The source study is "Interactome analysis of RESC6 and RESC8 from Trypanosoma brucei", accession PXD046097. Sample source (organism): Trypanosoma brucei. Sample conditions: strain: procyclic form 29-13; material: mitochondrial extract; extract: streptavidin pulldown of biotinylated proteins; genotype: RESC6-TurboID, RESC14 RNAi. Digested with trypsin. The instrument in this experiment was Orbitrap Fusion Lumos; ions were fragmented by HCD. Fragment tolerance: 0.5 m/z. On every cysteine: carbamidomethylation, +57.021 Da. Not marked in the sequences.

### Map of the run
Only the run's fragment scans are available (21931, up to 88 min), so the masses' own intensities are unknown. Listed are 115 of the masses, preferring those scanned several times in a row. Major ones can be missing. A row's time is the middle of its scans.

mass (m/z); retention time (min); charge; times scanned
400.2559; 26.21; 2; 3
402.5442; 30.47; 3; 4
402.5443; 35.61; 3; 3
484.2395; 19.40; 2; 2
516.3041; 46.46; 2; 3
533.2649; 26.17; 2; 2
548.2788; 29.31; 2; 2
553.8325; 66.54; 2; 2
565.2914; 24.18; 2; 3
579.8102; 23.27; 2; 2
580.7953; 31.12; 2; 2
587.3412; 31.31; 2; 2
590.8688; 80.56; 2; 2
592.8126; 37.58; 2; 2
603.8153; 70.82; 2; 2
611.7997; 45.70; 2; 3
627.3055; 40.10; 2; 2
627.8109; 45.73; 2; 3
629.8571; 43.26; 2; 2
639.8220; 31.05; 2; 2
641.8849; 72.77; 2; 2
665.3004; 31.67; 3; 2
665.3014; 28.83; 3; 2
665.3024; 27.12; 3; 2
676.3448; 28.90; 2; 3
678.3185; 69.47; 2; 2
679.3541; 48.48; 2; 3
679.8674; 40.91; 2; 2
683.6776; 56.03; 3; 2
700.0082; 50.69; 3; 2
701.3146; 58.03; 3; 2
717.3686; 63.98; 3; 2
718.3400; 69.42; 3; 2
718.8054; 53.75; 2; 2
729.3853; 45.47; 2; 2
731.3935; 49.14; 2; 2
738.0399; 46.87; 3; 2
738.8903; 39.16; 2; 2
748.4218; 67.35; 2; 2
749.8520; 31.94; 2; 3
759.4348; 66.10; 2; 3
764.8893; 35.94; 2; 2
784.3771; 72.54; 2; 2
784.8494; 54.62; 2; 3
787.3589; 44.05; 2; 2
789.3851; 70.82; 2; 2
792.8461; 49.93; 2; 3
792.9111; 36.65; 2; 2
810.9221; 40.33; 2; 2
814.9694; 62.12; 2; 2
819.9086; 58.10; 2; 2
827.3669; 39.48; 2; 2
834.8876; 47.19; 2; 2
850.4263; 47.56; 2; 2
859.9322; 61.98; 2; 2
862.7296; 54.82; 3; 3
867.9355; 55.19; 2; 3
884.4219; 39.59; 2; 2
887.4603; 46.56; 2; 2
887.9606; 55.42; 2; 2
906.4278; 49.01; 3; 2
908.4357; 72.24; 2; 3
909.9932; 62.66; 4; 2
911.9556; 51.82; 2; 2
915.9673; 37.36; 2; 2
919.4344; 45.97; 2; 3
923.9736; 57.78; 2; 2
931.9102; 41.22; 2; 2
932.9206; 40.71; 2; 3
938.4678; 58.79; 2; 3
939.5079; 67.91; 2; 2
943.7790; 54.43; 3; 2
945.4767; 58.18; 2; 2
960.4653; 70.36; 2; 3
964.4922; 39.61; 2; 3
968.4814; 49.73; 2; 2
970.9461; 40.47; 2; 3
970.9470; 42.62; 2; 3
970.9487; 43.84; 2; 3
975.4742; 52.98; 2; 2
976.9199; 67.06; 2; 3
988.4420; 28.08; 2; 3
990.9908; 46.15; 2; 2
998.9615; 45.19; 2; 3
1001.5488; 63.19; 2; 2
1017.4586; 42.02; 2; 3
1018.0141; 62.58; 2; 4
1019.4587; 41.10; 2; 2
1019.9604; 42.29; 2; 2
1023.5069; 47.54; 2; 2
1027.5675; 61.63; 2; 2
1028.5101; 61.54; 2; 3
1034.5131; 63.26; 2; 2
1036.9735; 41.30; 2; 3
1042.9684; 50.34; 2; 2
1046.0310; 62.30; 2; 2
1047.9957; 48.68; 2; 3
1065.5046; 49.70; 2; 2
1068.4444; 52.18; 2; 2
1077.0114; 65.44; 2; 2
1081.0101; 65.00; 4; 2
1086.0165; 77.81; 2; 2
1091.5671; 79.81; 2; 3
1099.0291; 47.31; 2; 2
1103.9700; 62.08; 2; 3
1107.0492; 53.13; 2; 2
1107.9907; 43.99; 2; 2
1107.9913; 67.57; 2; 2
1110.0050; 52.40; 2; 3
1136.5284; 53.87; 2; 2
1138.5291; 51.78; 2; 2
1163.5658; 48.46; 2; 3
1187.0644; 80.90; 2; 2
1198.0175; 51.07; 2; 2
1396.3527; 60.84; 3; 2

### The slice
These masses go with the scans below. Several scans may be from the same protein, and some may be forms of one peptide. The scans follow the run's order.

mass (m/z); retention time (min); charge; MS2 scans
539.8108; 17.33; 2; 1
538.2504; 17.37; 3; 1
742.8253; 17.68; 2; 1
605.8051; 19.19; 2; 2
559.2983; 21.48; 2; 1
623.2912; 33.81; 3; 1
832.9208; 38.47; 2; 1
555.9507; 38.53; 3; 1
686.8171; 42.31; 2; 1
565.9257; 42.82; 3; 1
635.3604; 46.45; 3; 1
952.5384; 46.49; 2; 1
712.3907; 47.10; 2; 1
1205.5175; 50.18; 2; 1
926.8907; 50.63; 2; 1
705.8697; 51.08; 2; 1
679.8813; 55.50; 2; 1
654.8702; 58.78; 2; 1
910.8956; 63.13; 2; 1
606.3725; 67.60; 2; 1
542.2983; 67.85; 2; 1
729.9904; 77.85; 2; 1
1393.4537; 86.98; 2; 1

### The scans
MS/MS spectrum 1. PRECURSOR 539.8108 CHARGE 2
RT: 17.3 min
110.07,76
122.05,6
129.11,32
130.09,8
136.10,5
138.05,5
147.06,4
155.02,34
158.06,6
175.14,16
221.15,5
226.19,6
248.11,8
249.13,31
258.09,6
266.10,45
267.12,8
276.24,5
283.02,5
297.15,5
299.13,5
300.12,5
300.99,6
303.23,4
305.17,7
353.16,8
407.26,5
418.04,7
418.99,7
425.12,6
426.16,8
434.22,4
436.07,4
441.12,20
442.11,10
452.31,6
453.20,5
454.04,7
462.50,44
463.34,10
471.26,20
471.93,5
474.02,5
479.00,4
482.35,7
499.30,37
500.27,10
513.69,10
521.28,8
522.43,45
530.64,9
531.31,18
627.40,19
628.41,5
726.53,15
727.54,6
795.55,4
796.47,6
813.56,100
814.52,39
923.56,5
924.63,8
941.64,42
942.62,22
Peak identities: 158.06 -> y1-NH3 | 175.14 -> y1 | 248.11 -> b2-H2O | 249.13 -> b2-NH3 | 266.10 -> b2 | 303.23 -> y2 | 353.16 -> b3 | 407.26 -> y7 2+ | 434.22 -> b4-H2O | 452.31 -> b4 | 471.26 -> y8 2+ | 482.35 -> y4-NH3 | 499.30 -> y4 | 500.27 -> y4 M+1 | 530.64 -> p-H2O 2+ | 627.40 -> y5 | 628.41 -> y5 M+1 | 726.53 -> y6 | 727.54 -> y6 M+1 | 795.55 -> y7-H2O | 796.47 -> y7-NH3 | 813.56 -> y7 | 814.52 -> y7 M+1 | 923.56 -> y8-H2O | 924.63 -> y8-NH3 | 941.64 -> y8 | 942.62 -> y8 M+1
Proposed peptide: HQSVKPVQR [very high]
From: Uncharacterized protein (Tb08.11J15.150, Q57YP1)

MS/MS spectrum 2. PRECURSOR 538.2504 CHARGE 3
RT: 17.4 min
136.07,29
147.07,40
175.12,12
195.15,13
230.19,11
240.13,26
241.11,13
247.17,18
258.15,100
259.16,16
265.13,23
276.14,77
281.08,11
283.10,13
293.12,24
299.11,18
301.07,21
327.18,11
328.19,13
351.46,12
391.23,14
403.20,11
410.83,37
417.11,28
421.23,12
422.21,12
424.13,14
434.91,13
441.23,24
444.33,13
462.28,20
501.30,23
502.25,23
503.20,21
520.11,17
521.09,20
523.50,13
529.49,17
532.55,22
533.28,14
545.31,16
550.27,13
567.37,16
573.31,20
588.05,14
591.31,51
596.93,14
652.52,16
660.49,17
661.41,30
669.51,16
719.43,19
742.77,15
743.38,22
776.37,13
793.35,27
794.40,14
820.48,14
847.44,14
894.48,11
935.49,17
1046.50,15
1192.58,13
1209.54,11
Peak identities: 136.07 -> imm(Y) | 147.07 -> y1 | 258.15 -> y2-H2O | 276.14 -> y2 | 391.23 -> y3 | 403.20 -> b3-H2O | 410.83 -> y7 2+ | 421.23 -> b3 | 462.28 -> y4 | 533.28 -> b4-NH3 | 550.27 -> b4 | 567.37 -> b9-H2O 2+ | 573.31 -> y5-H2O | 591.31 -> y5 | 596.93 -> y10 2+ | 660.49 -> b11-H2O 2+ | 661.41 -> y11 2+ or b5-NH3 | 669.51 -> b11 2+ | 719.43 -> y6 | 742.77 -> y12 2+ | 793.35 -> b6 | 794.40 -> b6 M+1 | 820.48 -> y7 | 894.48 -> b7 | 935.49 -> y8 | 1046.50 -> y9-NH3 | 1192.58 -> y10
Proposed peptide: KYEEQDTKEADEK [very high]
From: Uncharacterized protein (TB927.1.4230, Q4GYF5)

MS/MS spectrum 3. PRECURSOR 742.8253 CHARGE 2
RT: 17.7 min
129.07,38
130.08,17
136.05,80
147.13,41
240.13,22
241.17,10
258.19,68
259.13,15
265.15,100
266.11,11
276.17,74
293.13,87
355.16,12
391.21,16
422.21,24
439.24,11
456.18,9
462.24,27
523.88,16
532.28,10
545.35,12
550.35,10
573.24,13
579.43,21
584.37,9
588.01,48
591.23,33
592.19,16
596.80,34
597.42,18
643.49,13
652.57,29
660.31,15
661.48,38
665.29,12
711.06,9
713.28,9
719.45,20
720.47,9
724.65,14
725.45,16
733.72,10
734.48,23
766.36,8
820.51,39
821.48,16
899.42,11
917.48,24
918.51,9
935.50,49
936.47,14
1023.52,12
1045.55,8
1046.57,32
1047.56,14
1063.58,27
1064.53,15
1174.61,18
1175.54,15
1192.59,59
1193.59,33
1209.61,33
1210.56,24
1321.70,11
Against scan 2, this peptide measures about 128.09 Da lighter. The peaks in common include that scan's y3, y4, y5, y6, y7, y8, y10 and y10 2+. Moved by the same mass: scan 2's b3 to 293.13 (b2 here), b4 to 422.21 (b3 here), b6 to 665.29 (b5 here), b7 to 766.36 (b6 here).
Peak identities: 129.07 -> y1-H2O | 147.13 -> y1 | 258.19 -> y2-H2O | 265.15 -> a2 | 276.17 -> y2 | 293.13 -> b2 | 391.21 -> y3 | 422.21 -> b3 | 462.24 -> y4 | 532.28 -> b4-H2O | 550.35 -> b4 | 573.24 -> y5-H2O | 591.23 -> y5 | 592.19 -> y5 M+1 | 596.80 -> y10 2+ | 661.48 -> y11 2+ | 665.29 -> b5 | 719.45 -> y6 | 720.47 -> y6 M+1 | 733.72 -> p-H2O 2+ | 766.36 -> b6 | 820.51 -> y7 | 821.48 -> y7 M+1 | 917.48 -> y8-H2O | 918.51 -> y8-H2O M+1 | 935.50 -> y8 | 936.47 -> y8 M+1 | 1023.52 -> b8 | 1045.55 -> y9-H2O | 1063.58 -> y9 | 1064.53 -> y9 M+1 | 1174.61 -> y10-H2O | 1192.59 -> y10 | 1193.59 -> y10 M+1 | 1209.61 -> b10 | 1210.56 -> b10 M+1 | 1321.70 -> y11
Proposed peptide: YEEQDTKEADEK [very high]
From: Uncharacterized protein (TB927.1.4230, Q4GYF5)

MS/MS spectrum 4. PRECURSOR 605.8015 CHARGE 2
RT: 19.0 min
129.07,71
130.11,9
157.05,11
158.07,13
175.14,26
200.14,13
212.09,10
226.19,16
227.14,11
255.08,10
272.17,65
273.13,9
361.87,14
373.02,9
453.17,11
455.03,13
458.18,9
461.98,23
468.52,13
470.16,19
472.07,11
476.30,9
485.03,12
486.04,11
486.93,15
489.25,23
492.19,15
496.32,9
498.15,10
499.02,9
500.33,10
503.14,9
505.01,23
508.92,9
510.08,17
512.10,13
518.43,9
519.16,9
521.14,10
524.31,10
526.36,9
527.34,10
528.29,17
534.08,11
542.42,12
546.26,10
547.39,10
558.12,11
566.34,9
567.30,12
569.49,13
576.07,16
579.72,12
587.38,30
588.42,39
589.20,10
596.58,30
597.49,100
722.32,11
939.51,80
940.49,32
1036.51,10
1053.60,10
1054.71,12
Peak identities: 129.07 -> a1 | 157.05 -> y1-H2O | 158.07 -> y1-NH3 | 175.14 -> y1 | 255.08 -> b2-NH3 | 272.17 -> b2 | 489.25 -> y4 | 596.58 -> p-H2O 2+ | 722.32 -> b6 | 939.51 -> y8 | 940.49 -> y8 M+1 | 1036.51 -> b9 | 1054.71 -> y9
Proposed peptide: RDPSHELSNR [very high]
From: FAD-binding domain-containing protein (Tb08.10K10.850, Q57YQ3)

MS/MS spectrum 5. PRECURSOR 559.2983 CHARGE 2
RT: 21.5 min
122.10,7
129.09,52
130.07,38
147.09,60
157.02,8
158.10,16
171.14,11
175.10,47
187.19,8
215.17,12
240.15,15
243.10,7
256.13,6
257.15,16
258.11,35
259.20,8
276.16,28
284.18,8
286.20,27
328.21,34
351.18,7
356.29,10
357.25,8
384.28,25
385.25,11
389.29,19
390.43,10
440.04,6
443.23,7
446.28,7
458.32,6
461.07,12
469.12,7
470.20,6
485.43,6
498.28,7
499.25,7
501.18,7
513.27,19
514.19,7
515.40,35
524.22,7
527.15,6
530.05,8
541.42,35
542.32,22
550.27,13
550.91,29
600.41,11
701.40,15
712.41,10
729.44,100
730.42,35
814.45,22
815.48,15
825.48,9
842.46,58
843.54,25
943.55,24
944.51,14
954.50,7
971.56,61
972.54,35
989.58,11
Peak identities: 129.09 -> a1 or y1-H2O | 147.09 -> y1 | 256.13 -> b2 | 257.15 -> b4 2+ | 276.16 -> y2 | 356.29 -> a3 | 384.28 -> b3 | 389.29 -> y3 | 501.18 -> y4-NH3 | 513.27 -> b4 | 514.19 -> b4 M+1 | 550.27 -> p-H2O 2+ | 600.41 -> b5 | 701.40 -> a6 | 712.41 -> b6-NH3 | 729.44 -> b6 | 730.42 -> b6 M+1 | 814.45 -> a7 | 825.48 -> b7-NH3 | 842.46 -> b7 | 843.54 -> b7 M+1 | 943.55 -> a8 or y8-H2O | 954.50 -> b8-NH3 | 971.56 -> b8 | 972.54 -> b8 M+1
Proposed peptide: RVQESELEK [very high]
From: Trichohyalin, putative (Tb11.01.3320, Q383D0)

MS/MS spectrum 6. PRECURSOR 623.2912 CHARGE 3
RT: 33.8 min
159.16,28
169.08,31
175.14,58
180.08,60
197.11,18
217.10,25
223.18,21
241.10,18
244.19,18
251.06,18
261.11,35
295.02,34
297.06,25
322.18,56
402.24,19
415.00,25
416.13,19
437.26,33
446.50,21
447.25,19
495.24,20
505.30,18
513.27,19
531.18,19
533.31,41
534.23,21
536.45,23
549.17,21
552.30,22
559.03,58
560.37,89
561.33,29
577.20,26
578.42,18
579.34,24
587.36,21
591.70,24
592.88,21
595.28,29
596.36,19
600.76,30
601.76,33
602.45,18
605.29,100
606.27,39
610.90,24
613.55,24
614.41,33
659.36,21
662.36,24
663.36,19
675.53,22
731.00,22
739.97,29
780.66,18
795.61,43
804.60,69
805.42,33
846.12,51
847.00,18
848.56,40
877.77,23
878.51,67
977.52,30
Peak identities: 159.16 -> imm(W) | 175.14 -> y1 | 261.11 -> b2 | 402.24 -> y3 | 437.26 -> b7-H2O 2+ | 446.50 -> b7 2+ | 533.31 -> y4 | 610.90 -> y9 2+ | 659.36 -> b10-H2O 2+ | 662.36 -> y5 | 675.53 -> y10 2+ | 739.97 -> y11 2+ | 804.60 -> y12 2+ | 848.56 -> y6 | 877.77 -> y13 2+ | 977.52 -> y7
Proposed peptide: IM(ox)EEEDKEWEMVKR [very high]
From: Uncharacterized protein (TB927.1.4230, Q4GYF5)

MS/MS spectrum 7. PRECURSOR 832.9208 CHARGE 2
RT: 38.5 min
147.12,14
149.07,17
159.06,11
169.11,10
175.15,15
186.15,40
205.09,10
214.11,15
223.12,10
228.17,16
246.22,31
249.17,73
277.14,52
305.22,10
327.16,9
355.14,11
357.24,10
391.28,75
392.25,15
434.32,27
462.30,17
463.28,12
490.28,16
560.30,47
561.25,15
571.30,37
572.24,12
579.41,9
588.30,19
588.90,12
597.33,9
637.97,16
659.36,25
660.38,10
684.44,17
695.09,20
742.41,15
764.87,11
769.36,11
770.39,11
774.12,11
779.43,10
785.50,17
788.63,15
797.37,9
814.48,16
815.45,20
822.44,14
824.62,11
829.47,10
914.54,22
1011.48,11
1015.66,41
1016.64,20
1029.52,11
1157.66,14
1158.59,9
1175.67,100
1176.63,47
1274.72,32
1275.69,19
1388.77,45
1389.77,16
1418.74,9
Peak identities: 147.12 -> y1 | 228.17 -> y2-H2O | 246.22 -> y2 | 249.17 -> a2 | 277.14 -> b2 | 391.28 -> b3 | 392.25 -> b3 M+1 | 434.32 -> y4 | 462.30 -> a4 | 490.28 -> b4 | 571.30 -> y5 | 572.24 -> y5 M+1 | 588.30 -> y10 2+ | 637.97 -> y11 2+ | 684.44 -> y6 | 695.09 -> y12 2+ | 785.50 -> y7 | 914.54 -> y8 | 1015.66 -> y9 | 1016.64 -> y9 M+1 | 1175.67 -> y10 | 1176.63 -> y10 M+1 | 1274.72 -> y11 | 1275.69 -> y11 M+1 | 1388.77 -> y12 | 1389.77 -> y12 M+1
Proposed peptide: YLNVCTETLHSTVK [very high]
From: ATP synthase subunit epsilon, mitochondrial (Tb427.10.5050, P0DPG3)

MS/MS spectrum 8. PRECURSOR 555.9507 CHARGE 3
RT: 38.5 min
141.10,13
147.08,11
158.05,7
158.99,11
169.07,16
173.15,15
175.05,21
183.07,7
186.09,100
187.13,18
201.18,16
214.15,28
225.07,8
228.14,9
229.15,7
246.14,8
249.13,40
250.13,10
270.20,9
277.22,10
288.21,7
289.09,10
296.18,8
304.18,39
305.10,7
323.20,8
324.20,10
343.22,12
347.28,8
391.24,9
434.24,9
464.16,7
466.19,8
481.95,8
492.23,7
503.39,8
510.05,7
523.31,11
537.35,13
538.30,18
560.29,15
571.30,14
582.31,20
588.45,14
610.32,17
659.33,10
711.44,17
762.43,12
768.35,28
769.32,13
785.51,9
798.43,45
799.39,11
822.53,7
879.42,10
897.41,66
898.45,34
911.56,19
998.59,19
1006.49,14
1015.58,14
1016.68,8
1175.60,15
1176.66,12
Peak identities: 147.08 -> y1 | 228.14 -> y2-H2O | 246.14 -> y2 | 249.13 -> a2 | 277.22 -> b2 | 347.28 -> y3 | 391.24 -> b3 | 434.24 -> y4 | 571.30 -> y5 | 588.45 -> y10 2+ | 785.51 -> y7 | 1015.58 -> y9 | 1016.68 -> y9 M+1 | 1175.60 -> y10 | 1176.66 -> y10 M+1
Proposed peptide: YLNVCTETLHSTVK with an M+1 precursor [very high]
From: ATP synthase subunit epsilon, mitochondrial (Tb427.10.5050, P0DPG3)

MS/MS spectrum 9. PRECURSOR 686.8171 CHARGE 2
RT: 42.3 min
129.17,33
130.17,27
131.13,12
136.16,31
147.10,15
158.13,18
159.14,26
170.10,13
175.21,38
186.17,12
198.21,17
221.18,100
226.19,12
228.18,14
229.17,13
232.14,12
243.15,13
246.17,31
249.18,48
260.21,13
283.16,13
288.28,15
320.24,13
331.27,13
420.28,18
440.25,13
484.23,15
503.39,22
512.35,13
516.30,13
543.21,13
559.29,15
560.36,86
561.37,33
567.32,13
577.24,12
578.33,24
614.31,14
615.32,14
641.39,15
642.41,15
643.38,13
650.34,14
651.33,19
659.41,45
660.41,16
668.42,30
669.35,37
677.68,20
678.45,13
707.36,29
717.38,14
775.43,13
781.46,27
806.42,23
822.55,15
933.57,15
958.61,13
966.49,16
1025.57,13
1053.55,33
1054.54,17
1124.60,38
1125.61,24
Peak identities: 129.17 -> y1-H2O | 147.10 -> y1 | 221.18 -> a2 | 249.18 -> b2 | 260.21 -> y2 | 320.24 -> b3 | 420.28 -> y3 | 560.36 -> y5-H2O | 561.37 -> y5-H2O M+1 | 567.32 -> b5 | 578.33 -> y5 | 707.36 -> y6 | 806.42 -> y7 | 966.49 -> y8 | 1053.55 -> y9 | 1054.54 -> y9 M+1 | 1124.60 -> y10 | 1125.61 -> y10 M+1
Proposed peptide: TFASCVESACLK [very high]
From: Uncharacterized protein (30M24.350, Q586Q0)

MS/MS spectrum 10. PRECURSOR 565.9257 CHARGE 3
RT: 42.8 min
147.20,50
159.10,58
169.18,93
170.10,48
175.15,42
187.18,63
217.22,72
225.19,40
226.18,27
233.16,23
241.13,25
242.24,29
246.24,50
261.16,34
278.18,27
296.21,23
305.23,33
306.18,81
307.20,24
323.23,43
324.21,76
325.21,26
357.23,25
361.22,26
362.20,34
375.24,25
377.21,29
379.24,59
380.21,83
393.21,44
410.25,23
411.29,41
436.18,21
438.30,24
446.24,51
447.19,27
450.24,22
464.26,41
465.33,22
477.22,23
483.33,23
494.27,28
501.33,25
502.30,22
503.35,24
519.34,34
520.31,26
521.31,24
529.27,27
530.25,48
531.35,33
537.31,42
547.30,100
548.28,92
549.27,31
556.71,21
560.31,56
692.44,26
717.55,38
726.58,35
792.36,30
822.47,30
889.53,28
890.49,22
Peak identities: 147.20 -> y1 | 159.10 -> imm(W) | 217.22 -> a2 | 246.24 -> y2 | 377.21 -> y3 | 411.29 -> y6 2+ | 438.30 -> b7 2+ | 560.31 -> p-H2O 3+ | 692.44 -> y5 | 726.58 -> y11 2+
Proposed peptide: IMEEEDKEWEMVK [high]
From: Uncharacterized protein (TB927.1.4230, Q4GYF5)

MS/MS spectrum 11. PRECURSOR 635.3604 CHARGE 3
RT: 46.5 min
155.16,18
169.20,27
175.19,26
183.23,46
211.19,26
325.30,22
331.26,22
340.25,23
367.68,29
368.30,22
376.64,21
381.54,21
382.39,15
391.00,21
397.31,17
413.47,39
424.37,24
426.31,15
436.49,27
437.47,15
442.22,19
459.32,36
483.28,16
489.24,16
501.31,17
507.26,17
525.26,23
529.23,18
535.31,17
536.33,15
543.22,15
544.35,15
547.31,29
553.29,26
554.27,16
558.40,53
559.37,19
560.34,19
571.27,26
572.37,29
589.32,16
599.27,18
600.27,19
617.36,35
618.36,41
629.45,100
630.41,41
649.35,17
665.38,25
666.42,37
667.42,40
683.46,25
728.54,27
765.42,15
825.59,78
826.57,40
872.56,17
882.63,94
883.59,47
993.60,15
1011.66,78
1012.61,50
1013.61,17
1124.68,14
Peak identities: 175.19 -> y1 | 331.26 -> y3 | 368.30 -> b3-H2O | 391.00 -> b7 2+ | 413.47 -> y8 2+ | 442.22 -> y9 2+ or y4-NH3 | 459.32 -> y4 | 483.28 -> b4 | 558.40 -> y5 | 559.37 -> y5 M+1 | 629.45 -> y6 | 630.41 -> y6 M+1 | 666.42 -> b6-NH3 | 683.46 -> b6 | 728.54 -> y7 | 825.59 -> y8 | 826.57 -> y8 M+1 | 882.63 -> y9 | 883.59 -> y9 M+1 | 993.60 -> y10-H2O | 1011.66 -> y10 | 1012.61 -> y10 M+1 | 1124.68 -> y11
Proposed peptide: QEKPSIPIEGPVAVQGVR [very high]
From: Uncharacterized protein (Tb03.48O8.610, Q582U4)

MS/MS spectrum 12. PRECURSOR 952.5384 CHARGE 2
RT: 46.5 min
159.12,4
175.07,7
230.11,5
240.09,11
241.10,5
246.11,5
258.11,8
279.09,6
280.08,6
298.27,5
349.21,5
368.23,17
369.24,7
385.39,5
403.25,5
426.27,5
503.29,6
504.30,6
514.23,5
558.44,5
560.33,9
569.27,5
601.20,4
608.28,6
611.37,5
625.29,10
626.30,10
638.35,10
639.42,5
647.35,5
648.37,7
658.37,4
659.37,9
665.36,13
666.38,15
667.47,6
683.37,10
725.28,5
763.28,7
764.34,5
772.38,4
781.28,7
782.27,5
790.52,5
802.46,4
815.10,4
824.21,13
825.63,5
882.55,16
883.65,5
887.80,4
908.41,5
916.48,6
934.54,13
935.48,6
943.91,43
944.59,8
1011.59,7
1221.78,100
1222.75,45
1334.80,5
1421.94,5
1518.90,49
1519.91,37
Same neutral mass as scan 11, at another charge and at about the same time. Shared peaks include that scan's b6, y1, y5, y8, y9 and y10.
Peak identities: 175.07 -> y1 | 230.11 -> a2 | 240.09 -> b2-H2O | 258.11 -> b2 | 368.23 -> b3-H2O | 558.44 -> y5 | 638.35 -> b12 2+ | 659.37 -> y13-H2O 2+ or y13-NH3 2+ | 665.36 -> b6-H2O | 666.38 -> b6-NH3 | 667.47 -> b6-NH3 M+1 | 683.37 -> b6 | 763.28 -> b7-NH3 | 824.21 -> y16 2+ | 825.63 -> y8 | 882.55 -> y9 | 883.65 -> y9 M+1 | 943.91 -> p-H2O 2+ | 1011.59 -> y10 | 1221.78 -> y12 | 1222.75 -> y12 M+1 | 1334.80 -> y13 | 1421.94 -> y14 | 1518.90 -> y15 | 1519.91 -> y15 M+1
Proposed peptide: QEKPSIPIEGPVAVQGVR [very high]
From: Uncharacterized protein (Tb03.48O8.610, Q582U4)

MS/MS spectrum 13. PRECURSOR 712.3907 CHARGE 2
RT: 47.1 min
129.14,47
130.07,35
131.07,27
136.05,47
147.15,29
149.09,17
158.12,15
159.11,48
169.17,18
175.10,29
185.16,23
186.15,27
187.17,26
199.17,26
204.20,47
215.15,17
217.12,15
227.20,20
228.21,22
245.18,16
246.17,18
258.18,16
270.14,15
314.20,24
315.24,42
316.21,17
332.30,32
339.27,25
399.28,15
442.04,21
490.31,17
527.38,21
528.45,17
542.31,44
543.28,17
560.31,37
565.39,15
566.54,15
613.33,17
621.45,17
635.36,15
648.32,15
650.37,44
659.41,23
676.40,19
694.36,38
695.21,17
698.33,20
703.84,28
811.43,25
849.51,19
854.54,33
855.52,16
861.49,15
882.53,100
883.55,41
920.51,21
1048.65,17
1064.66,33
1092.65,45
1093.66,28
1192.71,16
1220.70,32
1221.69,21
Peak identities: 129.14 -> a1 | 147.15 -> y1 | 159.11 -> imm(W) | 186.15 -> y2-H2O | 204.20 -> y2 | 314.20 -> y3-H2O | 315.24 -> y3-NH3 | 332.30 -> y3 | 490.31 -> b8 2+ | 542.31 -> y5 | 543.28 -> y5 M+1 | 613.33 -> y6 | 698.33 -> b5 | 811.43 -> b6 | 855.52 -> y8 | 882.53 -> b7 | 883.55 -> b7 M+1 | 1092.65 -> b9 | 1093.66 -> b9 M+1 | 1192.71 -> a10 | 1220.70 -> b10 | 1221.69 -> b10 M+1
Proposed peptide: RPEWELAPLQGK [very high]
From: Uncharacterized protein (Tb08.11J15.150, Q57YP1)

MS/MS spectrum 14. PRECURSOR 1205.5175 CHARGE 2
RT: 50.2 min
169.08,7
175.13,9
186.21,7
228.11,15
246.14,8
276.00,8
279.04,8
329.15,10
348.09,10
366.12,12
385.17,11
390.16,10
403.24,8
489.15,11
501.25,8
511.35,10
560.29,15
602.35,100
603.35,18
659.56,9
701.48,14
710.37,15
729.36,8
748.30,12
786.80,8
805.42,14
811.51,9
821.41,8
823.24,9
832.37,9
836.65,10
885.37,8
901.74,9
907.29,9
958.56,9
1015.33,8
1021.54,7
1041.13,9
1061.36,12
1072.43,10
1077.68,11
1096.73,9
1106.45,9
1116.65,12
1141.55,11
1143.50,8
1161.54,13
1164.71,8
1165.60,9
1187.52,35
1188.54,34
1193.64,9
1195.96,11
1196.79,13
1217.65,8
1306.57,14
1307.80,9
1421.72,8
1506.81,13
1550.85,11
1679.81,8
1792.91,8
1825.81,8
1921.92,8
Peak identities: 175.13 -> y1 | 228.11 -> y2-H2O | 246.14 -> y2 | 276.00 -> b2 | 390.16 -> b3 | 489.15 -> b4 | 602.35 -> y5 | 603.35 -> y5 M+1 | 701.48 -> y6 | 832.37 -> a7 | 958.56 -> y8-H2O | 1077.68 -> y9 | 1143.50 -> b10-H2O | 1161.54 -> b10 | 1196.79 -> p-H2O 2+ | 1306.57 -> y12 | 1421.72 -> y13 | 1550.85 -> y14 | 1679.81 -> y15 | 1792.91 -> y16 | 1921.92 -> y17
Proposed peptide: DCNVELEEDGGDTQFVPVCAR [very high]
From: Translation initiation factor IF-2, chloroplastic (Tb07.28B13.850, Q57WE3)

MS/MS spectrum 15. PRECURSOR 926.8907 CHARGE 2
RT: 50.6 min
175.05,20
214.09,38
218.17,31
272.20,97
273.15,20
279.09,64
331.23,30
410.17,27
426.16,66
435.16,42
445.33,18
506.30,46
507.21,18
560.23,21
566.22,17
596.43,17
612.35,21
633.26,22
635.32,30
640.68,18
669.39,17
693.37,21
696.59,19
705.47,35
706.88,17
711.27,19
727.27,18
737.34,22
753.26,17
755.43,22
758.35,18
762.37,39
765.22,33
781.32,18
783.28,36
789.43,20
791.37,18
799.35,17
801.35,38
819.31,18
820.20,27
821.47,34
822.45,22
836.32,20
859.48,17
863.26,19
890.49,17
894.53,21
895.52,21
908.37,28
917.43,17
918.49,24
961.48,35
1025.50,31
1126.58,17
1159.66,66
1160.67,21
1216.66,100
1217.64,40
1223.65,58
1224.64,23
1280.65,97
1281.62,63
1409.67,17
Peak identities: 175.05 -> y1 | 272.20 -> y2 | 279.09 -> b2 | 426.16 -> b3 | 435.16 -> y3 | 506.30 -> y4 | 507.21 -> y4 M+1 | 612.35 -> y10 2+ or b5-H2O | 635.32 -> y5 | 727.27 -> b6 | 821.47 -> y6 | 822.45 -> y6 M+1 | 1025.50 -> y8 | 1126.58 -> y9 | 1223.65 -> y10 | 1224.64 -> y10 M+1 | 1280.65 -> y11 | 1281.62 -> y11 M+1 | 1409.67 -> y12-H2O
Proposed peptide: YDFM(ox)GPTGM(ox)WEAYPR [very high]
From: Uncharacterized protein (TB927.1.4230, Q4GYF5)

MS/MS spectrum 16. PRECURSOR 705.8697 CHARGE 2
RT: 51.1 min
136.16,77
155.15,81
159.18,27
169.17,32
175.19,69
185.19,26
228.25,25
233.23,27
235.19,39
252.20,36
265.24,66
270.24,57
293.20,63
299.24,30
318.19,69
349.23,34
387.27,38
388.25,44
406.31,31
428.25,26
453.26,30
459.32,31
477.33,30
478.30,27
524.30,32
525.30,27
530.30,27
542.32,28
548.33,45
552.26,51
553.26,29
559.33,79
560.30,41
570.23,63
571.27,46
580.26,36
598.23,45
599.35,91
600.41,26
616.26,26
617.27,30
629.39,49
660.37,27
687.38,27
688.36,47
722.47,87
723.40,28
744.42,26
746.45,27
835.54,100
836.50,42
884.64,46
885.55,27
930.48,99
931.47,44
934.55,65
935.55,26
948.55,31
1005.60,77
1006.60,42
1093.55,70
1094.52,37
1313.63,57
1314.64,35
Peak identities: 136.16 -> imm(Y) | 175.19 -> y1 | 265.24 -> a2 | 293.20 -> b2 | 388.25 -> b3-H2O | 406.31 -> b3 | 459.32 -> b4-H2O | 477.33 -> b4 | 542.32 -> y5-NH3 | 548.33 -> a5 | 559.33 -> y5 | 722.47 -> y6 | 723.40 -> y6 M+1 | 835.54 -> y7 | 836.50 -> y7 M+1 | 934.55 -> y8 | 935.55 -> y8 M+1 | 1005.60 -> y9 | 1006.60 -> y9 M+1
Proposed peptide: EYIAVLYPEASR [very high]
From: Uncharacterized protein (Tb04.26G5.310, Q585J7)

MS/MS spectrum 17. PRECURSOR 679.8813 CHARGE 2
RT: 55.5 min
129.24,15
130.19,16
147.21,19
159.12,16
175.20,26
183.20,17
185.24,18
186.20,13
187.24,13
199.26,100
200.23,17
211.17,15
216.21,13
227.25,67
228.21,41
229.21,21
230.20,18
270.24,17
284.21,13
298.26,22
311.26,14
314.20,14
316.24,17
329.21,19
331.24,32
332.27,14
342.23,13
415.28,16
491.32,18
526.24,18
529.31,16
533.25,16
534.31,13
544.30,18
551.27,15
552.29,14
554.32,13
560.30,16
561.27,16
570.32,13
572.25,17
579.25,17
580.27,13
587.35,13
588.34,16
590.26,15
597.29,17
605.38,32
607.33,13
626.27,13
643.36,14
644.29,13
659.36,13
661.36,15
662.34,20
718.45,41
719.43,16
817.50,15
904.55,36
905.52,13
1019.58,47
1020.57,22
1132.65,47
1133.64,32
Peak identities: 129.24 -> y1-H2O | 130.19 -> y1-NH3 | 147.21 -> y1 | 199.26 -> a2 | 227.25 -> b2 | 491.32 -> y4 | 587.35 -> y5-H2O | 588.34 -> y5-NH3 | 605.38 -> y5 | 718.45 -> y6 | 719.43 -> y6 M+1 | 817.50 -> y7 | 904.55 -> y8 | 905.52 -> y8 M+1 | 1019.58 -> y9 | 1020.57 -> y9 M+1 | 1132.65 -> y10 | 1133.64 -> y10 M+1
Proposed peptide: LLLDSVLNNETK [very high]
From: Large ribosomal subunit protein uL23m (Tb11.03.0260, Q387G3)

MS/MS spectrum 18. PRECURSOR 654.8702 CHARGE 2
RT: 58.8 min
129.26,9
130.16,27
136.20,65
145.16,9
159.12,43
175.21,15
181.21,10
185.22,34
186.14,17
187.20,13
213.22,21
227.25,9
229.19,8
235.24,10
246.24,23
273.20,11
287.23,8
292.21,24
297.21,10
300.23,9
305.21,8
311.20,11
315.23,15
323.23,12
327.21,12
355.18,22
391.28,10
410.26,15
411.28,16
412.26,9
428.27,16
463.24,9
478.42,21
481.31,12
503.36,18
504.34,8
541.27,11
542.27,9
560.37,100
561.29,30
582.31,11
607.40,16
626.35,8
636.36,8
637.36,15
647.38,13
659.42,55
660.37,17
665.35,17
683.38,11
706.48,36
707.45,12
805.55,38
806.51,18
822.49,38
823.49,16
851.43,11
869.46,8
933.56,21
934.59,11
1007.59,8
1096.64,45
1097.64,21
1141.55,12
Peak identities: 136.20 -> imm(Y) | 175.21 -> y1 | 185.22 -> a2 | 213.22 -> b2 | 305.21 -> y2-NH3 | 478.42 -> y4 | 504.34 -> b4 | 607.40 -> y5 | 706.48 -> y6 | 707.45 -> y6 M+1 | 805.55 -> y7 | 806.51 -> y7 M+1 | 933.56 -> y8 | 934.59 -> y8 M+1 | 1096.64 -> y9 | 1097.64 -> y9 M+1
Proposed peptide: VIYQVVEGVFR [high]
From: Uncharacterized protein (Tb11.01.2340, Q383M2)

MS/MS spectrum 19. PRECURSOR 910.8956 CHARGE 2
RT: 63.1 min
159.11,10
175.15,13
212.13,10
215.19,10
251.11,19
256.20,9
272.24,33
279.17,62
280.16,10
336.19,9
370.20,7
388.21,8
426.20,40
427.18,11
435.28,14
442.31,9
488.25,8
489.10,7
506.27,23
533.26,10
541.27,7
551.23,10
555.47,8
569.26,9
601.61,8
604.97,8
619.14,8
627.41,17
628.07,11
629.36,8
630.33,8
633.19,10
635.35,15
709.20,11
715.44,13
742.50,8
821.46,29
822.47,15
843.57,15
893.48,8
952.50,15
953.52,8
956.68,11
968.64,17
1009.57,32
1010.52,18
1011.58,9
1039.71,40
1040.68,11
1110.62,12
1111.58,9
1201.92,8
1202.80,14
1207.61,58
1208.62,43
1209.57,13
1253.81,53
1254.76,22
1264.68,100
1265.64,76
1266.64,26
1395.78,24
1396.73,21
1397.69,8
Relative to scan 15, the neutral mass is about 31.99 Da lighter. The peaks in common include that scan's b2, b3, y1, y2, y3, y4, y5 and y6.
Peak identities: 159.11 -> imm(W) | 175.15 -> y1 | 251.11 -> a2 | 272.24 -> y2 | 279.17 -> b2 | 426.20 -> b3 | 427.18 -> b3 M+1 | 435.28 -> y3 | 488.25 -> y4-H2O | 506.27 -> y4 | 635.35 -> y5 | 821.46 -> y6 | 822.47 -> y6 M+1 | 952.50 -> y7 | 953.52 -> y7 M+1 | 1009.57 -> y8 | 1010.52 -> y8 M+1 | 1110.62 -> y9 | 1111.58 -> y9 M+1 | 1207.61 -> y10 | 1208.62 -> y10 M+1 | 1264.68 -> y11 | 1265.64 -> y11 M+1 | 1395.78 -> y12 | 1396.73 -> y12 M+1
Proposed peptide: YDFMGPTGMWEAYPR [very high]
From: Uncharacterized protein (TB927.1.4230, Q4GYF5)

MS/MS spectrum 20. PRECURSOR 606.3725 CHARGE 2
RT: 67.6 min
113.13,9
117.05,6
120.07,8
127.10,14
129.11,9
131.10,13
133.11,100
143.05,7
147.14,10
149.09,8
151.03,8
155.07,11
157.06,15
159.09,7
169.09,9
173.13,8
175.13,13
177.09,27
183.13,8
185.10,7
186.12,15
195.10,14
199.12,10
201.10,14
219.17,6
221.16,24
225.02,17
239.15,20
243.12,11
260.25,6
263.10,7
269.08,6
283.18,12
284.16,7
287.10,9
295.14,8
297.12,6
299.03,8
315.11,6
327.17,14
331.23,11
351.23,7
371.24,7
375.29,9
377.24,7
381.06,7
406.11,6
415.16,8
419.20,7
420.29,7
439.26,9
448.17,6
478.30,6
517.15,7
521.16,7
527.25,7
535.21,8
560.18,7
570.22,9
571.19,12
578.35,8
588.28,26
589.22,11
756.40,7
Peak identities: none
Proposed peptide: none found

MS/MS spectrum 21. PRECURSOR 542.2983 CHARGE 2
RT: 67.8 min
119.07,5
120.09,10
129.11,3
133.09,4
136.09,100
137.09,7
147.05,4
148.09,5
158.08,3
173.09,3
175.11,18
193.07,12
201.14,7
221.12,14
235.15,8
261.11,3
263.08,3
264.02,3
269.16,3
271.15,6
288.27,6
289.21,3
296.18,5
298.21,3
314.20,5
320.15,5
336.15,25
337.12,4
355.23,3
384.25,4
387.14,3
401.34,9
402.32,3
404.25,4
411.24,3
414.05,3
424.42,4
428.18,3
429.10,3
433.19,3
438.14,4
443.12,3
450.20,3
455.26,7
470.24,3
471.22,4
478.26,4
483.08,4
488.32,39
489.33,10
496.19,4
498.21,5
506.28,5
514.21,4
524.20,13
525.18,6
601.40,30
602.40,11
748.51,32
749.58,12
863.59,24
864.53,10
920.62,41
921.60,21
Peak identities: 120.09 -> imm(F) | 158.08 -> y1-NH3 | 175.11 -> y1 | 193.07 -> a2 | 221.12 -> b2 | 288.27 -> y2 | 336.15 -> b3 | 384.25 -> y3-NH3 | 401.34 -> y3 | 402.32 -> y3 M+1 | 455.26 -> a4 | 470.24 -> y4-H2O | 488.32 -> y4 | 489.33 -> y4 M+1 | 601.40 -> y5 | 602.40 -> y5 M+1 | 748.51 -> y6 | 749.58 -> y6 M+1 | 863.59 -> y7 | 864.53 -> y7 M+1 | 920.62 -> y8 | 921.60 -> y8 M+1
Proposed peptide: YGDFLSLLR [very high]
From: Uncharacterized protein (Tb07.28B13.860, Q57WE2)

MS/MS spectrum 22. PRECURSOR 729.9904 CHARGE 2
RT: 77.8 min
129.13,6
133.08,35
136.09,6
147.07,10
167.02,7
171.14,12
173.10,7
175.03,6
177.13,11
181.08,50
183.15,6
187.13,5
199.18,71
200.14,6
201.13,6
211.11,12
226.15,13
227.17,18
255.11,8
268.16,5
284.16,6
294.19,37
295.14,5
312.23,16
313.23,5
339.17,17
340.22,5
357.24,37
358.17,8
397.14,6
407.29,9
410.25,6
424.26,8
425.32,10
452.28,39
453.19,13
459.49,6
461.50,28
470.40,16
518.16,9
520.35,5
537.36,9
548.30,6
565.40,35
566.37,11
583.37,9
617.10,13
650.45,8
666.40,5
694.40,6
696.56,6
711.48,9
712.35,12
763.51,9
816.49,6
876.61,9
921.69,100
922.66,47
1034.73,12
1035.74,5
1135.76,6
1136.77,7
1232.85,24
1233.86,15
Peak identities: 129.13 -> y1-H2O | 147.07 -> y1 | 199.18 -> a2 | 227.17 -> b2 | 357.24 -> y3 | 358.17 -> y3 M+1 | 407.29 -> b4-H2O | 425.32 -> b4 | 452.28 -> y4-H2O | 453.19 -> y4-H2O M+1 | 461.50 -> y8 2+ | 470.40 -> y4 | 518.16 -> y9 2+ | 520.35 -> b5-H2O | 565.40 -> y5-H2O | 566.37 -> y5-H2O M+1 | 583.37 -> y5 | 617.10 -> y11 2+ | 696.56 -> y6 | 763.51 -> b7 | 876.61 -> b8 | 921.69 -> y8 | 922.66 -> y8 M+1 | 1034.73 -> y9 | 1035.74 -> y9 M+1 | 1135.76 -> y10 | 1232.85 -> y11 | 1233.86 -> y11 M+1
Proposed peptide: ILPTIPQLIIPIK [very high]
From: Uncharacterized protein (Tb03.48O8.610, Q582U4)

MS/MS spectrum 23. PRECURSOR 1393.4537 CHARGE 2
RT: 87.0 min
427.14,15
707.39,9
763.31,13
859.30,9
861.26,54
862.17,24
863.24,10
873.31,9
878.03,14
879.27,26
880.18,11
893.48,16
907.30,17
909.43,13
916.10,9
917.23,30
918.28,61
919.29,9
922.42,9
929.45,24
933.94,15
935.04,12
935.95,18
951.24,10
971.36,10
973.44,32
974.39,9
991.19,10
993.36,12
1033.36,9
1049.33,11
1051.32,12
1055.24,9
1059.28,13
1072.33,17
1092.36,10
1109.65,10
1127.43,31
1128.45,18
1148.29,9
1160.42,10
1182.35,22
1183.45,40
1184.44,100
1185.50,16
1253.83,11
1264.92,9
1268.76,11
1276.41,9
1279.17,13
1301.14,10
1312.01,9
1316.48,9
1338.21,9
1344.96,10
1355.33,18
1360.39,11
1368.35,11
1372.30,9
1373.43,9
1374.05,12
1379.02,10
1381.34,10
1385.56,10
Peak identities: none
Proposed peptide: unidentified

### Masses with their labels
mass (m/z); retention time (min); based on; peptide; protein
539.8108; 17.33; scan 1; HQSVKPVQR; Tb08.11J15.150
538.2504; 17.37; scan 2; KYEEQDTKEADEK; Uncharacterized protein (Q4GYF5)
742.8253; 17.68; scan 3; YEEQDTKEADEK; Uncharacterized protein (Q4GYF5)
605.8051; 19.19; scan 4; RDPSHELSNR; Tb08.10K10.850
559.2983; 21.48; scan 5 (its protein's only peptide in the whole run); RVQESELEK; Trichohyalin, putative (Q383D0) (rests on one peptide)
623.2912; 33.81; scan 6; IM(ox)EEEDKEWEMVKR; Uncharacterized protein (Q4GYF5)
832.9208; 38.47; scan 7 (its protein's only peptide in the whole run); YLNVCTETLHSTVK; Tb427.10.5050 (rests on one peptide)
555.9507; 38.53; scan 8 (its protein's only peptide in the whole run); YLNVCTETLHSTVK with an M+1 precursor; Tb427.10.5050 (rests on one peptide)
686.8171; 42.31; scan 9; TFASCVESACLK; 30M24.350
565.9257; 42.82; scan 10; IMEEEDKEWEMVK; Uncharacterized protein (Q4GYF5)
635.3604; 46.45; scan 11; QEKPSIPIEGPVAVQGVR; Tb03.48O8.610
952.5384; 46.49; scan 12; QEKPSIPIEGPVAVQGVR; Tb03.48O8.610
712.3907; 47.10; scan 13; RPEWELAPLQGK; Tb08.11J15.150
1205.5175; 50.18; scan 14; DCNVELEEDGGDTQFVPVCAR; Tb07.28B13.850
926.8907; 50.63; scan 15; YDFM(ox)GPTGM(ox)WEAYPR; Uncharacterized protein (Q4GYF5)
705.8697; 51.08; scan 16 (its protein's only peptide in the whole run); EYIAVLYPEASR; Tb04.26G5.310 (rests on one peptide)
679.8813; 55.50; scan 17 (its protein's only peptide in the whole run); LLLDSVLNNETK; Large ribosomal subunit protein uL23m (Q387G3) (rests on one peptide)
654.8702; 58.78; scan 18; VIYQVVEGVFR; Uncharacterized protein (Q383M2)
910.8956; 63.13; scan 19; YDFMGPTGMWEAYPR; Uncharacterized protein (Q4GYF5)
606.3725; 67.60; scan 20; no label; -
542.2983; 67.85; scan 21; YGDFLSLLR; Tb07.28B13.860
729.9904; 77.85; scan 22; ILPTIPQLIIPIK; Tb03.48O8.610
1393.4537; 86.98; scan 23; no label; -

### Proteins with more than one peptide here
- Scans 1 and 13: 2 peptides of Uncharacterized protein (Tb08.11J15.150, Q57YP1). These scans cover residues 213-233 of its 236 residues.
- Scans 2, 3, 6, 10, 15 and 19: 5 peptides of Uncharacterized protein (TB927.1.4230, Q4GYF5). These scans cover residues 176-190, 231-244 and 363-375 of its 426 residues.
- Scans 11, 12 and 22: 2 peptides of Uncharacterized protein (Tb03.48O8.610, Q582U4). These scans cover residues 41-58 and 183-195 of its 300 residues.